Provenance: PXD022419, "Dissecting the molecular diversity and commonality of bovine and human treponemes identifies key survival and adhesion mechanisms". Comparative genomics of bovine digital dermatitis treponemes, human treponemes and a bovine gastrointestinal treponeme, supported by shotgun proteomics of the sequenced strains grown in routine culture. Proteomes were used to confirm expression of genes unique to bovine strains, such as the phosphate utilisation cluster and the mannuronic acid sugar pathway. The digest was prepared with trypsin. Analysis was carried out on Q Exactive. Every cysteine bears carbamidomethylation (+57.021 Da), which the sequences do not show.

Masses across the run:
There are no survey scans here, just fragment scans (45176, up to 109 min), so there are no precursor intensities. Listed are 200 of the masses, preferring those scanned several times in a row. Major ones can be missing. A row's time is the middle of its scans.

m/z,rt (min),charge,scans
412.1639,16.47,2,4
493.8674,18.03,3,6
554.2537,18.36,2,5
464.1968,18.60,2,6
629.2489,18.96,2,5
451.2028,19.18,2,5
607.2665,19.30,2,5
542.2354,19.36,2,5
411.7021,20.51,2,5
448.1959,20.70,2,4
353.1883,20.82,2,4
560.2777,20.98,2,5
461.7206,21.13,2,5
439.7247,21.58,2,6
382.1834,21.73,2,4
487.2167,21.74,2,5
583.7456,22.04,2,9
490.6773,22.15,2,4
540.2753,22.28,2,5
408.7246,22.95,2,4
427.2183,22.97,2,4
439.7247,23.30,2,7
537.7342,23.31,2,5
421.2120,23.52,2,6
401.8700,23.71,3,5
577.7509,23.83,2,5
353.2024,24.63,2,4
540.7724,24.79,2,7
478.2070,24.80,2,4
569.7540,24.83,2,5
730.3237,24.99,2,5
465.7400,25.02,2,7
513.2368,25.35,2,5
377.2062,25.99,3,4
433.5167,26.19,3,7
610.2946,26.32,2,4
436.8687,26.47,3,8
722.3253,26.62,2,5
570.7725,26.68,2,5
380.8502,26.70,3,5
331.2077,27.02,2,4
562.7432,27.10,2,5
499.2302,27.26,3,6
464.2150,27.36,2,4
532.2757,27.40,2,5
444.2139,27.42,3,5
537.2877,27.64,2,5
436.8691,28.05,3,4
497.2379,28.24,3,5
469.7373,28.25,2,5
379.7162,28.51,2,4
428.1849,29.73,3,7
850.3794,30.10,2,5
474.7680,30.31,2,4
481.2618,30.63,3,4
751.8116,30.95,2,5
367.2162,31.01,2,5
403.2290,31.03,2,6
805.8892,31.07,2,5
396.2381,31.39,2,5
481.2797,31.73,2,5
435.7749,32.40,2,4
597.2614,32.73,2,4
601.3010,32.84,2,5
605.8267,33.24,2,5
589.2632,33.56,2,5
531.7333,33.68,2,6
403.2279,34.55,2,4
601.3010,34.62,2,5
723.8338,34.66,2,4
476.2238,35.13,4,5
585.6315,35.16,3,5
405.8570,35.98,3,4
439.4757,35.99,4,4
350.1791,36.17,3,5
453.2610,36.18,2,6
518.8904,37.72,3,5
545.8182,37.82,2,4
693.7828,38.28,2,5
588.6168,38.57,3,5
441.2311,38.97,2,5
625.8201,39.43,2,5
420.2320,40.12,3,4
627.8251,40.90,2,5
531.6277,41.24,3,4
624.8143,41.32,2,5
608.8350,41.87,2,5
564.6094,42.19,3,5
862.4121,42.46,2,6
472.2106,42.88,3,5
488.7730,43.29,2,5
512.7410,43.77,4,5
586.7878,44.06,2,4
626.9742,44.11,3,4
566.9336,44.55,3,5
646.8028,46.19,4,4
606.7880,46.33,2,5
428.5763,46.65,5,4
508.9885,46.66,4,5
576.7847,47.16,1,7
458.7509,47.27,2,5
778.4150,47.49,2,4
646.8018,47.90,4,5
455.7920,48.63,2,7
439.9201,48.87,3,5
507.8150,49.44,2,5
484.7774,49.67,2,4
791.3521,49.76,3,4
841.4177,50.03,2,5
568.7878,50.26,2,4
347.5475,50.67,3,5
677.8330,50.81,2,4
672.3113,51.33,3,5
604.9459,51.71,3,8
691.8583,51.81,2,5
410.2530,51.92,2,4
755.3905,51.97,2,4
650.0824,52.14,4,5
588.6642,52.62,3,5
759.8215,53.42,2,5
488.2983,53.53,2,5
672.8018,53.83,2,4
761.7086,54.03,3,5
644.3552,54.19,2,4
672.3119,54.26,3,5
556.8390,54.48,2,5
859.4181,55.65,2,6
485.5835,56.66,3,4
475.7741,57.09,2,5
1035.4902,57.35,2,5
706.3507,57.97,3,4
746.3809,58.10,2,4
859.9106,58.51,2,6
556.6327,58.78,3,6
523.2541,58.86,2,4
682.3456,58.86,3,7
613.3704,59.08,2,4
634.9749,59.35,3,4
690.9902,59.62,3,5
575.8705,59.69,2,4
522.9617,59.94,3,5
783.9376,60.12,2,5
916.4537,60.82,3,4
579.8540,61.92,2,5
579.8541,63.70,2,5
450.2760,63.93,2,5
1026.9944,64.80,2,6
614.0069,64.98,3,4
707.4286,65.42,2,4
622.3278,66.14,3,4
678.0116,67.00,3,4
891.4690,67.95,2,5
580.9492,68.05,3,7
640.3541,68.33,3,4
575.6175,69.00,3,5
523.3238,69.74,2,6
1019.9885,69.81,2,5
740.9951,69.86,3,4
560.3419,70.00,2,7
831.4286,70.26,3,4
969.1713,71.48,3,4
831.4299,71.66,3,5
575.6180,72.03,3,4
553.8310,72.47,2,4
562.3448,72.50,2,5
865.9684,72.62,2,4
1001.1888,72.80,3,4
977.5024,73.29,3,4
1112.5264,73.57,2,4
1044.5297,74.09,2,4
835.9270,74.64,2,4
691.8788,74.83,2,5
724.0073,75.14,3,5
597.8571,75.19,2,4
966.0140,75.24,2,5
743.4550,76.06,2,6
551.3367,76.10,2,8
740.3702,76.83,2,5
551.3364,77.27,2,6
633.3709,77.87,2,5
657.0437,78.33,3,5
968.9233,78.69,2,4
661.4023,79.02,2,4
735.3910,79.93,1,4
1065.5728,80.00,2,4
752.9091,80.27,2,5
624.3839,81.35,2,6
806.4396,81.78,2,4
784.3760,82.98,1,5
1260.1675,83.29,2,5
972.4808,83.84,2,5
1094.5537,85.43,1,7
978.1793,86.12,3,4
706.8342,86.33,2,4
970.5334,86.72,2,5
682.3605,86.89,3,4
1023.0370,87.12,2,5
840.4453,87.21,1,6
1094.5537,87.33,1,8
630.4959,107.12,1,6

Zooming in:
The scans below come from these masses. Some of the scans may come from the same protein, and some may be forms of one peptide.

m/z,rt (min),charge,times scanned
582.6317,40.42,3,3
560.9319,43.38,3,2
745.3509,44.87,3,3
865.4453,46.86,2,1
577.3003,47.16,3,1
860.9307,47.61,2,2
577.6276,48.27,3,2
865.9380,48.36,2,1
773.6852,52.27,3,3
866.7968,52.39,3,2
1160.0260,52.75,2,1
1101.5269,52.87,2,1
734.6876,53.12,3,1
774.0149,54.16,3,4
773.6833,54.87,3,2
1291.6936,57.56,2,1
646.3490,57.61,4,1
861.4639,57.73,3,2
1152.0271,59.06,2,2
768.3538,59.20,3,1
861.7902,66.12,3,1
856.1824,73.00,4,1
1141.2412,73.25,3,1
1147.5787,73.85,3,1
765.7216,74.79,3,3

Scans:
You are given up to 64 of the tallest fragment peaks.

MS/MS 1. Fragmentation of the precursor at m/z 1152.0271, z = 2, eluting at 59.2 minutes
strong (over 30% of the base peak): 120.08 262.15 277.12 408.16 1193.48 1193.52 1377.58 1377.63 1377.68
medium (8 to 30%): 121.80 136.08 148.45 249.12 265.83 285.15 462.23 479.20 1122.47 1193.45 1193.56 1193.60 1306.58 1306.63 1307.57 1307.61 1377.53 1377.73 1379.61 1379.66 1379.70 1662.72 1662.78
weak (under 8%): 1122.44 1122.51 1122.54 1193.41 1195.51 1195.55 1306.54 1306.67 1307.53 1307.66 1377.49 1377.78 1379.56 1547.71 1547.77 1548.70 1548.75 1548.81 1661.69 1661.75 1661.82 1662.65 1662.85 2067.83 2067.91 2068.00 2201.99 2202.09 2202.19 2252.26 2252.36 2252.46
Ranked matches:
  FEMAYNGIAIASENMQAAESR (very high)
Peak identities: 120.08 = immonium F; 136.08 = immonium Y; 249.12 = a2; 262.15 = y2; 277.12 = b2; 285.15 = internal NGI; 408.16 = b3; 462.23 = y4; 479.20 = b4; 1122.47 = y10; 1193.52 = y11; 1306.58 = y12; 1377.63 = y13; 1379.61 = b13-H2O; 1547.77 = y15; 1661.82 = y16

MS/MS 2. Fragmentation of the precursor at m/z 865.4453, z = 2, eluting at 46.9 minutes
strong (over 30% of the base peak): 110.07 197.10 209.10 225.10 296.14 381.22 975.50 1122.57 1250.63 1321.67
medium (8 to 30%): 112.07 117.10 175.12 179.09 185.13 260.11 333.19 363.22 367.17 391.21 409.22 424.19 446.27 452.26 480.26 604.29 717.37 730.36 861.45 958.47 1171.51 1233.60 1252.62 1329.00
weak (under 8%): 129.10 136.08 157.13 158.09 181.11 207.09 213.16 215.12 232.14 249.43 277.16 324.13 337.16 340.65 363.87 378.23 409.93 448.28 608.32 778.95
Ranked matches:
  IASHAQFNGMNLLTGR (low)
  IASHAQFNGMNILTGR (low)
These differ only by I and L, which have the same mass.
Peak identities for the leading candidate: 110.07 = immonium H; 157.13 = a2; 158.09 = y1-NH3; 175.12 = y1; 181.11 = internal HA-CO; 185.13 = b2; 197.10 = internal SH-CO; 207.09 = internal SH-H2O; 209.10 = internal HA; 215.12 = y2-NH3; 225.10 = internal SH; 232.14 = y2; 296.14 = internal ASH; 333.19 = y3; 337.16 = internal HAQ; 367.17 = internal ASHA; 381.22 = a4; 391.21 = b4-H2O; 409.22 = b4; 424.19 = internal SHAQ; 446.27 = y4; 452.26 = a5; 480.26 = b5; 608.32 = b6; 861.45 = y8; 958.47 = y9-NH3; 975.50 = y9; 1122.57 = y10; 1233.60 = y11-NH3; 1250.63 = y11; 1321.67 = y12

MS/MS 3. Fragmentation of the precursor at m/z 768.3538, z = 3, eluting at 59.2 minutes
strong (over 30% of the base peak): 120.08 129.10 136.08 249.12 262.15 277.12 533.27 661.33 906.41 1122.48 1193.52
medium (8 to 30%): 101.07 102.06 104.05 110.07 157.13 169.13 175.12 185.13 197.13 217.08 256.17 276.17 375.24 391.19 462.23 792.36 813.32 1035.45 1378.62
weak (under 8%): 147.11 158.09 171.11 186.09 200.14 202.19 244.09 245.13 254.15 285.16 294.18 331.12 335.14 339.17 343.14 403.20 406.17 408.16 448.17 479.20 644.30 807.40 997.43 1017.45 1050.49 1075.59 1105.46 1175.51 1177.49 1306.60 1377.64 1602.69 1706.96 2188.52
Same neutral mass as scan 1, at another charge and at about the same time. The peaks in common include that scan's b3, b4, y2, y4, y10, y11, y12 and y13.
Ranked matches:
  FEMAYNGIAIASENMQAAESR (very high)
Peak identities: 101.07 = immonium Q; 102.06 = immonium E; 104.05 = immonium M; 120.08 = immonium F; 136.08 = immonium Y; 157.13 = internal IA-CO; 158.09 = y1-NH3; 171.11 = internal GI; 175.12 = y1; 185.13 = internal IA; 217.08 = internal SE; 244.09 = internal EN; 245.13 = y2-NH3; 249.12 = a2; 256.17 = internal AIA; 262.15 = y2; 277.12 = b2; 285.16 = internal NGI; 331.12 = internal SEN; 335.14 = internal YNG; 391.19 = y3; 406.17 = internal AYNG; 408.16 = b3; 462.23 = y4; 479.20 = b4; 533.27 = y5; 644.30 = y6-NH3; 661.33 = y6; 792.36 = y7; 813.32 = b7; 906.41 = y8; 997.43 = b9; 1017.45 = y9-H2O; 1035.45 = y9; 1105.46 = y10-NH3; 1122.48 = y10; 1175.51 = y11-H2O; 1193.52 = y11; 1306.60 = y12; 1377.64 = y13

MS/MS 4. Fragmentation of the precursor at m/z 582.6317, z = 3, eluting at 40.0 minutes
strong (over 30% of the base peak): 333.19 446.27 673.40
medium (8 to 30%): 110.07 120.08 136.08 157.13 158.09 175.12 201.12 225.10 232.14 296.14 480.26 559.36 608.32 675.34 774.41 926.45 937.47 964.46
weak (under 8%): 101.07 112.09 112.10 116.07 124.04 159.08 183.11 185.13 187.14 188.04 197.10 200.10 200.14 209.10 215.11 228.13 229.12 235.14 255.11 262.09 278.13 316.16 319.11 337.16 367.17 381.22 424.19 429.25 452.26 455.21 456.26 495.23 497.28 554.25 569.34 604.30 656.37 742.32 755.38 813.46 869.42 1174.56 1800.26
Ranked matches:
  IASHAQFNGM[Oxidation]NLLTGR (low)
  IASHAQFNGM[Oxidation]NILTGR (low)
These differ only by I and L, which have the same mass.
Peak identities for the leading candidate: 101.07 = immonium Q; 110.07 = immonium H; 112.09 = immonium R-NH3; 120.08 = immonium F; 157.13 = a2; 158.09 = y1-NH3; 159.08 = internal AS; 175.12 = y1; 185.13 = b2; 197.10 = internal SH-CO; 200.10 = internal AQ; 200.14 = internal NL-CO; 209.10 = internal HA; 215.11 = y2-NH3; 225.10 = internal SH; 228.13 = internal NL; 232.14 = y2; 262.09 = internal M[Oxidation]N; 278.13 = internal ASH-H2O; 296.14 = internal ASH; 316.16 = y3-NH3; 319.11 = internal NGM[Oxidation]; 333.19 = y3; 337.16 = internal HAQ; 367.17 = internal ASHA; 424.19 = internal SHAQ; 429.25 = y4-NH3; 446.27 = y4; 452.26 = a5; 455.21 = b9-NH3^2; 480.26 = b5; 559.36 = y5; 608.32 = b6; 656.37 = y6-NH3; 673.40 = y6; 755.38 = b7; 813.46 = y8-CH4SO; 926.45 = b9

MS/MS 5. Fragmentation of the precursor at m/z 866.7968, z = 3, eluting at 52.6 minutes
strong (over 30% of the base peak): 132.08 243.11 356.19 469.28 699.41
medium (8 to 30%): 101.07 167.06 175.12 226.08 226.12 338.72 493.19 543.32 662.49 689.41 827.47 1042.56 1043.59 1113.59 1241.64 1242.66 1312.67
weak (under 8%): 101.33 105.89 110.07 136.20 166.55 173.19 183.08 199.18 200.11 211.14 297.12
Ranked matches:
  NQILIQSGTAM[Oxidation]LAQANTQPQSVIR (high)
Peak identities: 101.07 = immonium Q; 175.12 = y1; 226.08 = b2-NH3; 226.12 = internal QP; 243.11 = b2; 356.19 = b3; 469.28 = b4; 699.41 = y6; 827.47 = y7; 1042.56 = y9; 1113.59 = y10; 1241.64 = y11; 1242.66 = y23^2

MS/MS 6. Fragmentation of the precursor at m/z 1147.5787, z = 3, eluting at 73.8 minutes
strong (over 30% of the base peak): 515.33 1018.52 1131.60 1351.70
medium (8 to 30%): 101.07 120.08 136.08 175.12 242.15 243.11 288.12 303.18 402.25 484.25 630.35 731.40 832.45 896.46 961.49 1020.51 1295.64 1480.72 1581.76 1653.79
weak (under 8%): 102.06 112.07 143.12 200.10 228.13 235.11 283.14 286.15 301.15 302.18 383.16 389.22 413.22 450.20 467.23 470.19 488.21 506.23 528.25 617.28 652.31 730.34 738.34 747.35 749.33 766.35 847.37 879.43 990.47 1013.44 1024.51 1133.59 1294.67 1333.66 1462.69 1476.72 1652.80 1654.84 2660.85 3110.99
Ranked matches:
  LNQASTNAQNGISFIQTTEGYLQETTDIVQR (high)
Peak identities: 101.07 = immonium Q; 102.06 = immonium E; 120.08 = immonium F; 136.08 = immonium Y; 175.12 = y1; 228.13 = b2; 286.15 = y2-NH3; 288.12 = internal TEG; 303.18 = y2; 389.22 = internal FIQ; 402.25 = y3; 413.22 = internal QNGI; 515.33 = y4; 630.35 = y5; 731.40 = y6; 832.45 = y7; 961.49 = y8; 1652.80 = y14; 1653.79 = y14 iso1

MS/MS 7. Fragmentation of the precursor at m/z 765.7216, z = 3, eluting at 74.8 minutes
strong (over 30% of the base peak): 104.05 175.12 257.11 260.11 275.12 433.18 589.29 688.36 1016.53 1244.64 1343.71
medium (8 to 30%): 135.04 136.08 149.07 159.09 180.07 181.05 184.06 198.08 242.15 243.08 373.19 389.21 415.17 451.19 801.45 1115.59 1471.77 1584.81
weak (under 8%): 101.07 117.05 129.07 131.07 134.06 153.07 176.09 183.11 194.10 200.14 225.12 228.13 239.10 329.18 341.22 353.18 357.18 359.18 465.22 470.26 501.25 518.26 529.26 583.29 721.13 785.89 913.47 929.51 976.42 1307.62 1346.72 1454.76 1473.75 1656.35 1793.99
Ranked matches:
  EDRM[Oxidation]YIQVEVSQLVAEVDR (high)
Peak identities: 101.07 = immonium Q; 104.05 = immonium M; 136.08 = immonium Y; 175.12 = y1; 200.14 = internal QV-CO; 228.13 = internal QV; 242.15 = internal IQ; 329.18 = internal SQL; 341.22 = internal IQV; 357.18 = internal QVE; 373.19 = a3; 389.21 = y3; 470.26 = internal IQVE; 518.26 = y4; 589.29 = y5; 688.36 = y6; 801.45 = y7; 929.51 = y8; 1016.53 = y9; 1115.59 = y10; 1244.64 = y11; 1343.71 = y12; 1454.76 = y13-NH3; 1471.77 = y13

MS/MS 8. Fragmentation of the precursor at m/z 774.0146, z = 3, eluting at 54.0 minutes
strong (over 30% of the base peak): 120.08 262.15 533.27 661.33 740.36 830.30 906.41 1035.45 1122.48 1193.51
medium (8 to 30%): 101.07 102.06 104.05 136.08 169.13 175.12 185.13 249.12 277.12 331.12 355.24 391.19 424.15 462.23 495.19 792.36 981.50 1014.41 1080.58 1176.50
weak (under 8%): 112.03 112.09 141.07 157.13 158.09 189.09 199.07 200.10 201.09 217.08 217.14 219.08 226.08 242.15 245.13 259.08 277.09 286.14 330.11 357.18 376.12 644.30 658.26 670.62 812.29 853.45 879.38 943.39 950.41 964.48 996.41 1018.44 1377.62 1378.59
Against scan 1, this peptide measures about 16.98 Da heavier. Recurring here: scan 1's b2, y2, y4, y10, y11 and y13.
Ranked matches:
  FEM[Oxidation]AYN[Deamidated]GIAIASENMQAAESR (high)
Peak identities: 101.07 = immonium Q; 102.06 = immonium E; 104.05 = immonium M; 112.09 = immonium R-NH3; 120.08 = immonium F; 136.08 = immonium Y; 157.13 = internal IA-CO; 158.09 = y1-NH3; 175.12 = y1; 185.13 = internal IA; 189.09 = internal SE-CO; 199.07 = internal SE-H2O; 200.10 = internal QA; 201.09 = internal AE; 217.08 = internal SE; 219.08 = internal M[Oxidation]A; 242.15 = internal GIA; 245.13 = y2-NH3; 249.12 = a2; 259.08 = internal EM[Oxidation]-H2O; 262.15 = y2; 277.09 = internal EM[Oxidation]; 277.12 = b2; 286.14 = internal N[Deamidated]GI; 331.12 = internal SEN; 355.24 = internal GIAI; 357.18 = internal N[Deamidated]GIA; 391.19 = y3; 424.15 = b3; 462.23 = y4; 495.19 = b4; 533.27 = y5; 644.30 = y6-NH3; 658.26 = b5; 661.33 = y6; 792.36 = y7; 812.29 = b7-H2O; 830.30 = b7; 879.38 = b8-CH4SO; 906.41 = y8; 943.39 = b8; 996.41 = b9-H2O; 1014.41 = b9; 1018.44 = y9-NH3; 1035.45 = y9; 1122.48 = y10; 1176.50 = y11-NH3; 1193.51 = y11; 1377.62 = y13

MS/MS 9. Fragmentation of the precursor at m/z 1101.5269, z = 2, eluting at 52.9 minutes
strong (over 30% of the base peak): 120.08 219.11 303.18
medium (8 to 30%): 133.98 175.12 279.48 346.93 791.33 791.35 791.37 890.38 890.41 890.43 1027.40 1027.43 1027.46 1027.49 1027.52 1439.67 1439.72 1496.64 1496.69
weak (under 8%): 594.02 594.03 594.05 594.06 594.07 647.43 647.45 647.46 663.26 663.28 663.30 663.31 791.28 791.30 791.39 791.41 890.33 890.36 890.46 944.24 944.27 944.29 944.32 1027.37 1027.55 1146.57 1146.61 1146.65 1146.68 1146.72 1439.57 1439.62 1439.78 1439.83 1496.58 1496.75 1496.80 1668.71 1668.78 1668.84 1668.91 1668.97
Ranked matches:
  FALDSATGPMALHVGANMDQR (very high)
Peak identities: 120.08 = immonium F; 175.12 = y1; 219.11 = b2; 303.18 = y2; 663.30 = y5; 663.31 = y12-NH3^2; 791.35 = y7; 890.41 = y8; 1027.46 = y9; 1439.67 = y13; 1496.69 = y14; 1668.78 = y16

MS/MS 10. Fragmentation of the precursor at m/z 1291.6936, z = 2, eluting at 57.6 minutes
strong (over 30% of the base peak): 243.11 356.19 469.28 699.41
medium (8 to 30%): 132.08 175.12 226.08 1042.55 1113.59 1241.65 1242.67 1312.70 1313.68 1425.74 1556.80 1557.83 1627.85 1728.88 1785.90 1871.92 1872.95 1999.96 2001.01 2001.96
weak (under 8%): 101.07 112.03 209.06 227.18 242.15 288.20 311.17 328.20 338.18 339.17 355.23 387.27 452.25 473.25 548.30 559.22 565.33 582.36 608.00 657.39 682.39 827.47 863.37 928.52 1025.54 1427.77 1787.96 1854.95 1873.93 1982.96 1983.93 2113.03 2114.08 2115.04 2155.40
Against scan 5, this peptide measures about 16.00 Da lighter. Recurring here: that scan's b3, b4, y1, y6, y7, y9, y10 and y11.
Ranked matches:
  NQILIQSGTAMLAQANTQPQSVIR (very high)
Peak identities: 101.07 = immonium Q; 175.12 = y1; 226.08 = b2-NH3; 227.18 = internal IL; 242.15 = internal QI; 243.11 = b2; 288.20 = y2; 328.20 = a3; 338.18 = b3-H2O; 339.17 = b3-NH3; 355.23 = internal QIL; 356.19 = b3; 387.27 = y3; 452.25 = b4-NH3; 469.28 = b4; 565.33 = b5-NH3; 582.36 = b5; 682.39 = y6-NH3; 699.41 = y6; 827.47 = y7; 928.52 = y8; 1025.54 = y9-NH3; 1042.55 = y9; 1113.59 = y10; 1241.65 = y11; 1312.70 = y12; 1556.80 = y14; 1627.85 = y15; 1728.88 = y16; 1785.90 = y17; 1854.95 = y18-H2O; 1872.95 = y18; 2001.01 = y19; 2114.08 = y20

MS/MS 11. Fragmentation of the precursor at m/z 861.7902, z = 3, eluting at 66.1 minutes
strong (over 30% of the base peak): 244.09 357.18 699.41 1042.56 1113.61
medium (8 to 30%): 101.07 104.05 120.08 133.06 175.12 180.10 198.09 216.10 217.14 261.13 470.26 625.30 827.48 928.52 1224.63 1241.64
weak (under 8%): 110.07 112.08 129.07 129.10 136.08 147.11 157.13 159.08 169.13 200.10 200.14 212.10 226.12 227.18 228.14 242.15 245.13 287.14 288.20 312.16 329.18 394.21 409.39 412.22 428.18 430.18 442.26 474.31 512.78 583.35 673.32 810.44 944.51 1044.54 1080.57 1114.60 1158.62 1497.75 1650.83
Relative to scan 10, this peptide measures about 0.98 Da heavier. The peaks in common include scan 10's y1, y2, y6, y7, y8, y9 and y10. Moved by the same mass: scan 10's b2 to 244.09, b3 to 357.18, b4 to 470.26, b5 to 583.35.
Ranked matches:
  N[Deamidated]QILIQSGTAMLAQANTQPQSVIR (high)
  NQ[Deamidated]ILIQSGTAMLAQANTQPQSVIR (very low)
Localization is not certain.
Peak identities for the leading candidate: 101.07 = immonium Q; 104.05 = immonium M; 159.08 = internal GT; 175.12 = y1; 200.10 = internal AQ; 216.10 = a2; 217.14 = internal ML-CO; 226.12 = internal QP; 227.18 = internal IL; 242.15 = internal QI; 244.09 = b2; 245.13 = internal ML; 288.20 = y2; 329.18 = a3; 357.18 = b3; 412.22 = internal PQSV; 442.26 = a4; 470.26 = b4; 474.31 = y4; 512.78 = y9-H2O^2; 583.35 = b5; 699.41 = y6; 810.44 = y7-NH3; 827.48 = y7; 928.52 = y8; 1042.56 = y9; 1113.61 = y10; 1224.63 = y11-NH3

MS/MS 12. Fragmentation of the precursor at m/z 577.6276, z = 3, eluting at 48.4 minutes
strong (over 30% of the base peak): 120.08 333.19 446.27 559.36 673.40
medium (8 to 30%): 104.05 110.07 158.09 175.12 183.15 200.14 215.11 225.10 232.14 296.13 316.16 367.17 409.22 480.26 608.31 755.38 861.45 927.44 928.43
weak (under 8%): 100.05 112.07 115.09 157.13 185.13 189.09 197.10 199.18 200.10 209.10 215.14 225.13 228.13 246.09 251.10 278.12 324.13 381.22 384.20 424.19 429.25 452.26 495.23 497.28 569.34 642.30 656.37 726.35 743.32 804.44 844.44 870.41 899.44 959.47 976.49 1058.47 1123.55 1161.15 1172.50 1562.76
Ranked matches:
  IASHAQFN[Deamidated]GMNLLTGR (low)
  IASHAQFN[Deamidated]GMNILTGR (low)
These differ only by I and L, which have the same mass.
Peak identities for the leading candidate: 104.05 = immonium M; 110.07 = immonium H; 120.08 = immonium F; 157.13 = a2; 158.09 = y1-NH3; 175.12 = y1; 185.13 = b2; 197.10 = internal SH-CO; 200.10 = internal AQ; 200.14 = internal NL-CO; 209.10 = internal HA; 215.11 = y2-NH3; 215.14 = internal LT; 225.10 = internal SH; 228.13 = internal NL; 232.14 = y2; 246.09 = internal MN; 278.12 = internal ASH-H2O; 296.13 = internal ASH; 316.16 = y3-NH3; 333.19 = y3; 367.17 = internal ASHA; 381.22 = a4; 409.22 = b4; 424.19 = internal SHAQ; 429.25 = y4-NH3; 446.27 = y4; 452.26 = a5; 480.26 = b5; 559.36 = y5; 608.31 = b6; 656.37 = y6-NH3; 673.40 = y6; 755.38 = b7; 804.44 = y7; 844.44 = y8-NH3; 861.45 = y8; 870.41 = b8; 899.44 = a9; 927.44 = b9; 959.47 = y9-NH3; 976.49 = y9; 1058.47 = b10; 1123.55 = y10; 1172.50 = b11

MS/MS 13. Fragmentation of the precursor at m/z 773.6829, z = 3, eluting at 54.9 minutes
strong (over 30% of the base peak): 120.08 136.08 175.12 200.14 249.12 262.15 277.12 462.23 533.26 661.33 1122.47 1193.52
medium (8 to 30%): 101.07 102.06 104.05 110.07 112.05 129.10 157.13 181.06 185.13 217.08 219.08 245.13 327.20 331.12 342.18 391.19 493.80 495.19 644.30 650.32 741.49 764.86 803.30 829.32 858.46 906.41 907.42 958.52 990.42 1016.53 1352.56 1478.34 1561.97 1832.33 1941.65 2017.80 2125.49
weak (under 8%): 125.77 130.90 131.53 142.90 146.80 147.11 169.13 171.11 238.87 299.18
Against scan 8, this peptide measures about 1.00 Da lighter. The peaks in common include that scan's y2, y3, y4, y5, y6, y8, y10 and y11. Moved by the same mass: that scan's b7 to 829.32.
Ranked matches:
  FEM[Oxidation]AYNGIAIASENMQAAESR (very high)
Peak identities: 101.07 = immonium Q; 102.06 = immonium E; 104.05 = immonium M; 120.08 = immonium F; 136.08 = immonium Y; 157.13 = internal IA-CO; 171.11 = internal GI; 175.12 = y1; 185.13 = internal IA; 217.08 = internal SE; 219.08 = internal M[Oxidation]A; 245.13 = y2-NH3; 249.12 = a2; 262.15 = y2; 277.12 = b2; 331.12 = internal SEN; 391.19 = y3; 462.23 = y4; 495.19 = b4; 533.26 = y5; 644.30 = y6-NH3; 661.33 = y6; 829.32 = b7; 906.41 = y8; 1122.47 = y10; 1193.52 = y11

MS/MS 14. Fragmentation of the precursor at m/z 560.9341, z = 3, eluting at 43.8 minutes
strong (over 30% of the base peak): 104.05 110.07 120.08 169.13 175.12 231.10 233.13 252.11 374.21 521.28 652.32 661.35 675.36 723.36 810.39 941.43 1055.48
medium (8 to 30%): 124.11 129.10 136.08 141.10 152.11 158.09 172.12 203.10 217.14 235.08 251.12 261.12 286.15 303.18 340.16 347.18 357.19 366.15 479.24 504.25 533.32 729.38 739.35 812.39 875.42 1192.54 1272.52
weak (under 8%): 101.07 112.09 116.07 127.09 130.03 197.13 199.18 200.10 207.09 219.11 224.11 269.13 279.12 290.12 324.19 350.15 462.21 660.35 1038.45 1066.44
Ranked matches:
  M[Oxidation]IINHNMSAMFAQR picked at isotope +1 (high)
Peak identities: 104.05 = immonium M; 110.07 = immonium H; 112.09 = immonium R-NH3; 120.08 = immonium F; 158.09 = y1-NH3; 175.12 = y1; 197.13 = b2-CH4SO; 200.10 = internal AQ; 219.11 = internal FA; 224.11 = internal NH-CO; 233.13 = a2; 251.12 = internal MF-CO; 252.11 = internal NH; 261.12 = b2; 279.12 = internal MF; 286.15 = y2-NH3; 290.12 = internal MSA; 303.18 = y2; 350.15 = internal AMF; 357.19 = y3-NH3; 366.15 = internal NHN; 374.21 = b3; 462.21 = y8-H2O^2; 479.24 = internal INHN; 504.25 = y4-NH3; 521.28 = y4; 652.32 = y5; 675.36 = b6-CH4SO; 723.36 = y6; 739.35 = b6; 810.39 = y7; 941.43 = y8; 1038.45 = y9-NH3; 1055.48 = y9; 1192.54 = y10

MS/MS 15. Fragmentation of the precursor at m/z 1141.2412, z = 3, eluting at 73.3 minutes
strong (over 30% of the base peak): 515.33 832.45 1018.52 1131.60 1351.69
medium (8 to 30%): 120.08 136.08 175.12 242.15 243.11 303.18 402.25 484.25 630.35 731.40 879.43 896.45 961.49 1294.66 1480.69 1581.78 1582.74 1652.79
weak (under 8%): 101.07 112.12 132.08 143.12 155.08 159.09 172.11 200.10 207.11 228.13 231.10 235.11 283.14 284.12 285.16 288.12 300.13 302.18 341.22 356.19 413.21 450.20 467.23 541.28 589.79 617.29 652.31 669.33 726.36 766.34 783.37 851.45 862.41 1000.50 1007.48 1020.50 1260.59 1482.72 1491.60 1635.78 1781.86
Ranked matches:
  GLNQAGQNIQNGVSFIQATEGYLGETTDIVQR (very high)
Peak identities: 101.07 = immonium Q; 120.08 = immonium F; 136.08 = immonium Y; 143.12 = a2; 172.11 = internal QA-CO; 175.12 = y1; 200.10 = internal QA; 207.11 = internal SF-CO; 228.13 = internal LN; 231.10 = internal TE; 235.11 = internal SF; 242.15 = internal IQ; 243.11 = internal NQ; 285.16 = b3; 288.12 = internal TEG; 303.18 = y2; 341.22 = internal IVQ; 356.19 = internal LNQ; 402.25 = y3; 413.21 = b4; 467.23 = b5-NH3; 484.25 = b5; 515.33 = y4; 541.28 = b6; 630.35 = y5; 652.31 = b7-NH3; 669.33 = b7; 731.40 = y6; 766.34 = b8-NH3; 783.37 = b8; 832.45 = y7; 879.43 = b9-NH3; 896.45 = b9; 961.49 = y8; 1000.50 = y9-H2O; 1007.48 = b10-NH3; 1018.52 = y9; 1131.60 = y10; 1294.66 = b13; 1351.69 = y12; 1581.78 = y14; 1635.78 = y15-NH3; 1652.79 = y15

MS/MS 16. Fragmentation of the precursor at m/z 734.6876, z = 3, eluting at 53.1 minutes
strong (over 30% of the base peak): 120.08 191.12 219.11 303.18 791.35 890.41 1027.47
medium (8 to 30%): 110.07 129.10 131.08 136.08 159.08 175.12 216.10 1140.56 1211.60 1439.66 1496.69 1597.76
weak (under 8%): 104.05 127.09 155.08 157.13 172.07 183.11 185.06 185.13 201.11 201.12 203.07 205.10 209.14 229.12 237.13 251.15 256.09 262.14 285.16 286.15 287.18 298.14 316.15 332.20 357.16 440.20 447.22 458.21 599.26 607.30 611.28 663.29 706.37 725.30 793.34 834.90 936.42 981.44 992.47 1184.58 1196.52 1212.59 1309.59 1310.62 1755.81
Same neutral mass as scan 9, at another charge and at about the same time. Shared peaks include scan 9's b2, y1, y2, y5, y7, y8 and y9.
Ranked matches:
  FALDSATGPMALHVGANMDQR (very high)
Peak identities: 104.05 = immonium M; 110.07 = immonium H; 120.08 = immonium F; 127.09 = internal GP-CO; 131.08 = internal SA-CO; 155.08 = internal GP; 157.13 = internal AL-CO; 159.08 = internal SA; 175.12 = y1; 185.06 = internal DS-H2O; 185.13 = internal AL; 191.12 = a2; 201.12 = internal LD-CO; 203.07 = internal DS; 209.14 = internal HV-CO; 219.11 = b2; 229.12 = internal LD; 237.13 = internal HV; 251.15 = internal LH; 286.15 = y2-NH3; 298.14 = internal LDS-H2O; 303.18 = y2; 316.15 = internal LDS; 332.20 = b3; 357.16 = internal GPMA; 447.22 = b4; 663.29 = y5; 791.35 = y7; 834.90 = y16^2; 890.41 = y8; 992.47 = y19^2; 1027.47 = y9; 1140.56 = y10; 1211.60 = y11; 1597.76 = y15; 1755.81 = y17

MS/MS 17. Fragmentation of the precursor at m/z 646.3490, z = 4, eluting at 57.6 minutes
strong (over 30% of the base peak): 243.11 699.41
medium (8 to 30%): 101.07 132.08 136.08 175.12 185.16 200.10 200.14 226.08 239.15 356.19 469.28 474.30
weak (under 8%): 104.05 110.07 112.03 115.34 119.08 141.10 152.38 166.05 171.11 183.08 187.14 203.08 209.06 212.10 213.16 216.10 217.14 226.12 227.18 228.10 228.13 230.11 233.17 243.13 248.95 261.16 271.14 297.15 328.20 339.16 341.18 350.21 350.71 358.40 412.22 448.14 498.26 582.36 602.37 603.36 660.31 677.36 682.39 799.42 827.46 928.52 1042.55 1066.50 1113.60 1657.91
Same neutral mass as scan 10, in a different charge state and at about the same time. Shared peaks include that scan's b3, b4, b5, y1, y6, y8, y9 and y10.
Ranked matches:
  NQILIQSGTAMLAQANTQPQSVIR (very high)
Peak identities: 101.07 = immonium Q; 104.05 = immonium M; 175.12 = y1; 185.16 = internal VI-CO; 200.10 = internal AQ; 203.08 = internal AM; 212.10 = internal TQ-H2O; 213.16 = internal VI; 216.10 = internal QS; 226.08 = b2-NH3; 226.12 = internal QP; 227.18 = internal IL; 230.11 = internal TQ; 243.11 = b2; 271.14 = internal AQA; 328.20 = a3; 339.16 = b3-NH3; 350.21 = y6^2; 356.19 = b3; 412.22 = internal PQSV; 469.28 = b4; 474.30 = y4; 582.36 = b5; 602.37 = y5; 682.39 = y6-NH3; 699.41 = y6; 928.52 = y8; 1042.55 = y9; 1113.60 = y10

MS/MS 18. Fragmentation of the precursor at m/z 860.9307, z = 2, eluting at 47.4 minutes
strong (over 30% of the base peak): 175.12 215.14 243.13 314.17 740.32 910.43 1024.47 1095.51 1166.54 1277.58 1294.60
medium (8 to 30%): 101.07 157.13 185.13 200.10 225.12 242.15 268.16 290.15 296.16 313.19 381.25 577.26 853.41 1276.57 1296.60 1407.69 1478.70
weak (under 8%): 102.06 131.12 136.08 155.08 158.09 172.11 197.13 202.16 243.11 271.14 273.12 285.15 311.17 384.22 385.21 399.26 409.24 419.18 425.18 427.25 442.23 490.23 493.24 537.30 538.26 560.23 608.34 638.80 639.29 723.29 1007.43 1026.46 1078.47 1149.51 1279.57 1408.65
Ranked matches:
  ELAIQAANGIYSAEDR (very high)
Peak identities: 101.07 = immonium Q; 102.06 = a1; 136.08 = immonium Y; 157.13 = internal LA-CO; 158.09 = y1-NH3; 172.11 = internal QA-CO; 175.12 = y1; 185.13 = internal LA; 200.10 = internal QA; 215.14 = a2; 225.12 = b2-H2O; 242.15 = internal IQ; 243.11 = internal ANG; 243.13 = b2; 271.14 = internal QAA; 273.12 = y2-NH3; 285.15 = internal NGI; 290.15 = y2; 296.16 = b3-H2O; 313.19 = internal AIQ; 314.17 = b3; 384.22 = internal AIQA; 399.26 = a4; 409.24 = b4-H2O; 419.18 = y3; 427.25 = b4; 490.23 = y4; 537.30 = b5-H2O; 560.23 = y5-NH3; 577.26 = y5; 608.34 = b6-H2O; 638.80 = y12-H2O^2; 639.29 = y12-NH3^2; 723.29 = y6-NH3; 740.32 = y6; 853.41 = y7; 910.43 = y8; 1007.43 = y9-NH3; 1024.47 = y9; 1078.47 = y10-NH3; 1095.51 = y10; 1149.51 = y11-NH3; 1166.54 = y11; 1277.58 = y12-NH3; 1294.60 = y12; 1407.69 = y13

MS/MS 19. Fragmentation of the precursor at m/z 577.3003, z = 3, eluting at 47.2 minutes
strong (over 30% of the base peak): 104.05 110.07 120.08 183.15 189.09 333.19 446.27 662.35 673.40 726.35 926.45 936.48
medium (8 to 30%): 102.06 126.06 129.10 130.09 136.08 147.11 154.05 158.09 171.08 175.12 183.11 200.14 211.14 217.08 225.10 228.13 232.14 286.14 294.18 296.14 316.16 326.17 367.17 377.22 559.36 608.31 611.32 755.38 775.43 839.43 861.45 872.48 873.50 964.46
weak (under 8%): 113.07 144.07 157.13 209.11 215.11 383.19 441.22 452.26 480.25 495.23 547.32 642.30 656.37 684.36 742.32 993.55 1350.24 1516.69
Ranked matches:
  IASHAQFNGMNLLTGR (low)
  IASHAQFNGMNILTGR (low)
These differ only by I and L, which have the same mass.
Peak identities for the leading candidate: 104.05 = immonium M; 110.07 = immonium H; 120.08 = immonium F; 157.13 = a2; 158.09 = y1-NH3; 175.12 = y1; 200.14 = internal NL-CO; 209.11 = internal HA; 215.11 = y2-NH3; 225.10 = internal SH; 228.13 = internal NL; 232.14 = y2; 296.14 = internal ASH; 316.16 = y3-NH3; 333.19 = y3; 367.17 = internal ASHA; 446.27 = y4; 452.26 = a5; 480.25 = b5; 559.36 = y5; 608.31 = b6; 656.37 = y6-NH3; 673.40 = y6; 755.38 = b7; 861.45 = y8; 926.45 = b9
Likely co-fragmented peptide: SEPIDGLM[Oxidation]FK (2+, m/z 576.78): 147.11 = y1; 217.08 = b2; 294.18 = y2; 441.22 = y3; 611.32 = y5; 726.35 = y6; 839.43 = y7; 936.48 = y8

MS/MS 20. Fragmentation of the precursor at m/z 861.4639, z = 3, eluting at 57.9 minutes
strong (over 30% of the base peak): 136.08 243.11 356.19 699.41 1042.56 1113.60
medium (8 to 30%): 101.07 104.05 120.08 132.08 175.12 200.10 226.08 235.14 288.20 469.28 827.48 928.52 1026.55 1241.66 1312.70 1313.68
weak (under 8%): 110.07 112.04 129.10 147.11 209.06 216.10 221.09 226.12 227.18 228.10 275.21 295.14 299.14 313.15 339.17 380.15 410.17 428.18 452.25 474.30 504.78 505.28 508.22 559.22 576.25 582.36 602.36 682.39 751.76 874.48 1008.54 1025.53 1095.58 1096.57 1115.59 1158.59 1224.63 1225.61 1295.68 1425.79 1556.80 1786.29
Same neutral mass as scan 10, in a different charge state and at about the same time. The peaks in common include that scan's y2, y6, y7, y8, y9, y10, y11 and y12.
Ranked matches:
  NQILIQSGTAMLAQANTQPQSVIR (very high)
Peak identities: 101.07 = immonium Q; 104.05 = immonium M; 175.12 = y1; 200.10 = internal AQ; 216.10 = internal QS; 226.08 = b2-NH3; 226.12 = internal QP; 227.18 = internal IL; 243.11 = b2; 288.20 = y2; 295.14 = internal PQS-H2O; 313.15 = internal PQS; 339.17 = b3-NH3; 356.19 = b3; 452.25 = b4-NH3; 469.28 = b4; 474.30 = y4; 582.36 = b5; 602.36 = y5; 682.39 = y6-NH3; 699.41 = y6; 827.48 = y7; 928.52 = y8; 1025.53 = y9-NH3; 1042.56 = y9; 1095.58 = y10-H2O; 1096.57 = y10-NH3; 1113.60 = y10; 1224.63 = y11-NH3; 1241.66 = y11; 1312.70 = y12; 1425.79 = y13

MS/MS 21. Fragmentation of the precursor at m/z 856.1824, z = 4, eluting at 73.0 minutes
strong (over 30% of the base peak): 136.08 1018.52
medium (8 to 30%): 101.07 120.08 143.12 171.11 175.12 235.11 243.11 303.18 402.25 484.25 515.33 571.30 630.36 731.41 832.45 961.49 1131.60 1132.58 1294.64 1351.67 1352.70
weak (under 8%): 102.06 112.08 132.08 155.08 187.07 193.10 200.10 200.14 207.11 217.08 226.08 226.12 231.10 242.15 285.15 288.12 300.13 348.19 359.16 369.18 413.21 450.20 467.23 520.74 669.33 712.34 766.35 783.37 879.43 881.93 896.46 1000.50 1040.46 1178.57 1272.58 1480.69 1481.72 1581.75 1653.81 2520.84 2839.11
The same neutral mass as scan 15, at another charge and at about the same time. Recurring here: that scan's y5, y6, y7, y8, y9, y10, y12 and y14.
Ranked matches:
  GLNQAGQNIQNGVSFIQATEGYLGETTDIVQR (very high)
Peak identities: 101.07 = immonium Q; 102.06 = immonium E; 120.08 = immonium F; 136.08 = immonium Y; 143.12 = a2; 171.11 = b2; 175.12 = y1; 187.07 = internal EG; 200.10 = internal QA; 207.11 = internal SF-CO; 217.08 = internal TD; 231.10 = internal TE; 235.11 = internal SF; 242.15 = internal IQ; 243.11 = internal NQ; 285.15 = b3; 288.12 = internal TEG; 300.13 = internal GQN; 303.18 = y2; 348.19 = internal SFI; 359.16 = internal ATEG; 402.25 = y3; 413.21 = b4; 467.23 = b5-NH3; 484.25 = b5; 515.33 = y4; 630.36 = y5; 669.33 = b7; 731.41 = y6; 766.35 = b8-NH3; 783.37 = b8; 832.45 = y7; 879.43 = b9-NH3; 881.93 = y16-H2O^2; 896.46 = b9; 961.49 = y8; 1000.50 = y9-H2O; 1018.52 = y9; 1131.60 = y10; 1178.57 = b12-NH3; 1294.64 = b13; 1351.67 = y12; 1581.75 = y14

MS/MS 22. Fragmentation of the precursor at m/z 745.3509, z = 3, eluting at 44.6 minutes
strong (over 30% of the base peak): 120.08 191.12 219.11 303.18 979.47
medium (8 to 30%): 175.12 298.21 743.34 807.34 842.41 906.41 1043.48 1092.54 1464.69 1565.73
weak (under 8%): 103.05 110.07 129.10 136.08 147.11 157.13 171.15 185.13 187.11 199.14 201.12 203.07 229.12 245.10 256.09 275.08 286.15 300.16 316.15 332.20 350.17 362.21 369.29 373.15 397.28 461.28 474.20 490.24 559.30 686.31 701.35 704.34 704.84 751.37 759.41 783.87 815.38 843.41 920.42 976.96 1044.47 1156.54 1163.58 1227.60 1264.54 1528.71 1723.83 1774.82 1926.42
Against scan 16, this peptide measures about 31.99 Da heavier. The peaks in common include scan 16's b2, b3, y1 and y2.
Ranked matches:
  FALDSATGPM[Oxidation]ALHVGANM[Oxidation]DQR (very high)
Peak identities: 110.07 = immonium H; 120.08 = immonium F; 157.13 = internal AL-CO; 175.12 = y1; 185.13 = internal AL; 191.12 = a2; 201.12 = internal LD-CO; 203.07 = internal DS; 219.11 = b2; 229.12 = internal LD; 245.10 = internal PM[Oxidation]; 286.15 = y2-NH3; 300.16 = internal ALD; 303.18 = y2; 316.15 = internal LDS; 332.20 = b3; 373.15 = internal GPM[Oxidation]A; 743.34 = y7-CH4SO; 807.34 = y7; 815.38 = y15^2; 842.41 = b9-H2O; 906.41 = y8; 979.47 = y9-CH4SO; 1043.48 = y9; 1156.54 = y10; 1227.60 = y11; 1464.69 = y14-CH4SO; 1528.71 = y14; 1723.83 = y17-CH4SO

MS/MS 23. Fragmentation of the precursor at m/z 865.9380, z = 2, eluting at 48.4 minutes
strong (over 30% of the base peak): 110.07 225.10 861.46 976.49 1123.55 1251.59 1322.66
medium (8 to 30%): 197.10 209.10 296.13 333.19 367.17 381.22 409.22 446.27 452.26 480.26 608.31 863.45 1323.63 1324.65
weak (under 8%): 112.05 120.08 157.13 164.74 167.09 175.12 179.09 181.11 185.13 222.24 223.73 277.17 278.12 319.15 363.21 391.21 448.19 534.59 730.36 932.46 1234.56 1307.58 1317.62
Ranked matches:
  IASHAQFN[Deamidated]GMNLLTGR (low)
  IASHAQFN[Deamidated]GMNILTGR (low)
These differ only by I and L, which have the same mass.
Peak identities for the leading candidate: 110.07 = immonium H; 120.08 = immonium F; 157.13 = a2; 175.12 = y1; 181.11 = internal HA-CO; 185.13 = b2; 197.10 = internal SH-CO; 209.10 = internal HA; 225.10 = internal SH; 278.12 = internal ASH-H2O; 296.13 = internal ASH; 333.19 = y3; 367.17 = internal ASHA; 381.22 = a4; 391.21 = b4-H2O; 409.22 = b4; 446.27 = y4; 452.26 = a5; 480.26 = b5; 608.31 = b6; 730.36 = y13^2; 861.46 = y8; 976.49 = y9; 1123.55 = y10; 1322.66 = y12

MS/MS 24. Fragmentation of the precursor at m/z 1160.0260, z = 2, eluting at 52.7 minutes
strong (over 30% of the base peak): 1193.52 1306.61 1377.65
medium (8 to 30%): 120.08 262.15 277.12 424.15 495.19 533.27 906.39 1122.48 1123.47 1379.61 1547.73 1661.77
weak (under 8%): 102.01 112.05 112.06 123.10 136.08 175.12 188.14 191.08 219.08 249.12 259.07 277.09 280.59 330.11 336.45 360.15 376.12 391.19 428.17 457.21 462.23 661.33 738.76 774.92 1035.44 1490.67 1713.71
Same neutral mass as scan 13, in a different charge state, but 2 min earlier. The peaks in common include scan 13's y2, y3, y4, y5, y6, y8, y10 and y11.
Ranked matches:
  FEM[Oxidation]AYNGIAIASENMQAAESR (very high)
Peak identities: 120.08 = immonium F; 136.08 = immonium Y; 175.12 = y1; 191.08 = internal M[Oxidation]A-CO; 219.08 = internal M[Oxidation]A; 249.12 = a2; 262.15 = y2; 277.12 = b2; 360.15 = b3-CH4SO; 391.19 = y3; 424.15 = b3; 462.23 = y4; 495.19 = b4; 533.27 = y5; 661.33 = y6; 906.39 = y8; 1035.44 = y9; 1122.48 = y10; 1193.52 = y11; 1306.61 = y12; 1377.65 = y13; 1547.73 = y15; 1661.77 = y16

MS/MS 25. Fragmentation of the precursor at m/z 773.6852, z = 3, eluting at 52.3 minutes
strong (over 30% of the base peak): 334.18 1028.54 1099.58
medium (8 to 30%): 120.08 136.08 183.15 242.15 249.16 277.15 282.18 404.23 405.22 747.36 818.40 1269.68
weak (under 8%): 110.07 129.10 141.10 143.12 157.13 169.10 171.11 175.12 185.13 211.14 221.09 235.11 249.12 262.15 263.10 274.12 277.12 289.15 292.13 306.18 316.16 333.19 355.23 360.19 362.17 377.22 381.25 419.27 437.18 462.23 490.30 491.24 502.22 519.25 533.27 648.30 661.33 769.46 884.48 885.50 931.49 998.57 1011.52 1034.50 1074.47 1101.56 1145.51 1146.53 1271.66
The same neutral mass as scan 24, at another charge and at about the same time. A modification may sit on another residue here, which would move the fragments between the two sites. Shared peaks include scan 24's b2, y1, y2, y4, y5 and y6.
Ranked matches:
  FEMAYNGIAIASENM[Oxidation]QAAESR (moderate)
  FEM[Oxidation]AYNGIAIASENMQAAESR (very low)
Localization is not certain.
Peak identities for the leading candidate: 120.08 = immonium F; 136.08 = immonium Y; 175.12 = y1; 249.12 = a2; 262.15 = y2; 277.12 = b2; 462.23 = y4; 533.27 = y5; 661.33 = y6

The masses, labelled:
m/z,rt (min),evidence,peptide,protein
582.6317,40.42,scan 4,IASHAQFNGM[Oxidation]NLLTGR (I or L uncertain),Flagellin (A0AA87NND2)
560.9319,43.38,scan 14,M[Oxidation]IINHNMSAMFAQR picked at isotope +1,Flagellin (A0AA87NQR5)
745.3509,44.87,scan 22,FALDSATGPM[Oxidation]ALHVGANM[Oxidation]DQR,a variant or close relative of Flagellin (A0AA87NND2)
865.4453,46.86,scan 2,IASHAQFNGMNLLTGR (I or L uncertain),Flagellin (A0AA87NND2)
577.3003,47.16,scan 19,IASHAQFNGMNLLTGR (I or L uncertain),Flagellin (A0AA87NND2)
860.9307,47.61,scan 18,ELAIQAANGIYSAEDR,a variant or close relative of Flagellin (A0AA87NND2)
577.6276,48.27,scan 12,IASHAQFN[Deamidated]GMNLLTGR (I or L uncertain),Flagellin (A0AA87NND2)
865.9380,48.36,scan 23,IASHAQFN[Deamidated]GMNLLTGR (I or L uncertain),Flagellin (A0AA87NND2)
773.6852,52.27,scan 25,FEMAYNGIAIASENM[Oxidation]QAAESR (site uncertain),a variant or close relative of Flagellin (A0AA87NND2)
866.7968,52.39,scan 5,NQILIQSGTAM[Oxidation]LAQANTQPQSVIR,a variant or close relative of Flagellin (A0AA87NND2)
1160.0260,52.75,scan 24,FEM[Oxidation]AYNGIAIASENMQAAESR,a variant or close relative of Flagellin (A0AA87NND2)
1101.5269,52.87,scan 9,FALDSATGPMALHVGANMDQR,a variant or close relative of Flagellin (A0AA87NND2)
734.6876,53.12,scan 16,FALDSATGPMALHVGANMDQR,a variant or close relative of Flagellin (A0AA87NND2)
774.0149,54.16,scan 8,FEM[Oxidation]AYN[Deamidated]GIAIASENMQAAESR,a variant or close relative of Flagellin (A0AA87NND2)
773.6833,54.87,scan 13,FEM[Oxidation]AYNGIAIASENMQAAESR,a variant or close relative of Flagellin (A0AA87NND2)
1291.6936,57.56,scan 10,NQILIQSGTAMLAQANTQPQSVIR,a variant or close relative of Flagellin (A0AA87NND2)
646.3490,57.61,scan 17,NQILIQSGTAMLAQANTQPQSVIR,a variant or close relative of Flagellin (A0AA87NND2)
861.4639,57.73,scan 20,NQILIQSGTAMLAQANTQPQSVIR,a variant or close relative of Flagellin (A0AA87NND2)
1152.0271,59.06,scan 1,FEMAYNGIAIASENMQAAESR,a variant or close relative of Flagellin (A0AA87NND2)
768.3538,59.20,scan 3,FEMAYNGIAIASENMQAAESR,a variant or close relative of Flagellin (A0AA87NND2)
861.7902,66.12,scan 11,N[Deamidated]QILIQSGTAMLAQANTQPQSVIR (site uncertain),a variant or close relative of Flagellin (A0AA87NND2)
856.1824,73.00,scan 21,GLNQAGQNIQNGVSFIQATEGYLGETTDIVQR,a variant or close relative of Flagellin (A0AA87NND2)
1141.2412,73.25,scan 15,GLNQAGQNIQNGVSFIQATEGYLGETTDIVQR,a variant or close relative of Flagellin (A0AA87NND2)
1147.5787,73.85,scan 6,LNQASTNAQNGISFIQTTEGYLQETTDIVQR,a variant or close relative of Flagellin (A0AA87NND2)
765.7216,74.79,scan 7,EDRM[Oxidation]YIQVEVSQLVAEVDR,a variant or close relative of Flagellin (A0AA87NND2)

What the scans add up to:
- Scans 1, 2, 3, 4, 5, 6, 7, 8, 9, 10, 11, 12, 13, 15, 16, 17, 18, 19, 20, 21, 22, 23, 24 and 25: 8 peptides of Flagellin (HMPREF9195_00385, A0AA87NND2, Treponema medium) or of its close relatives.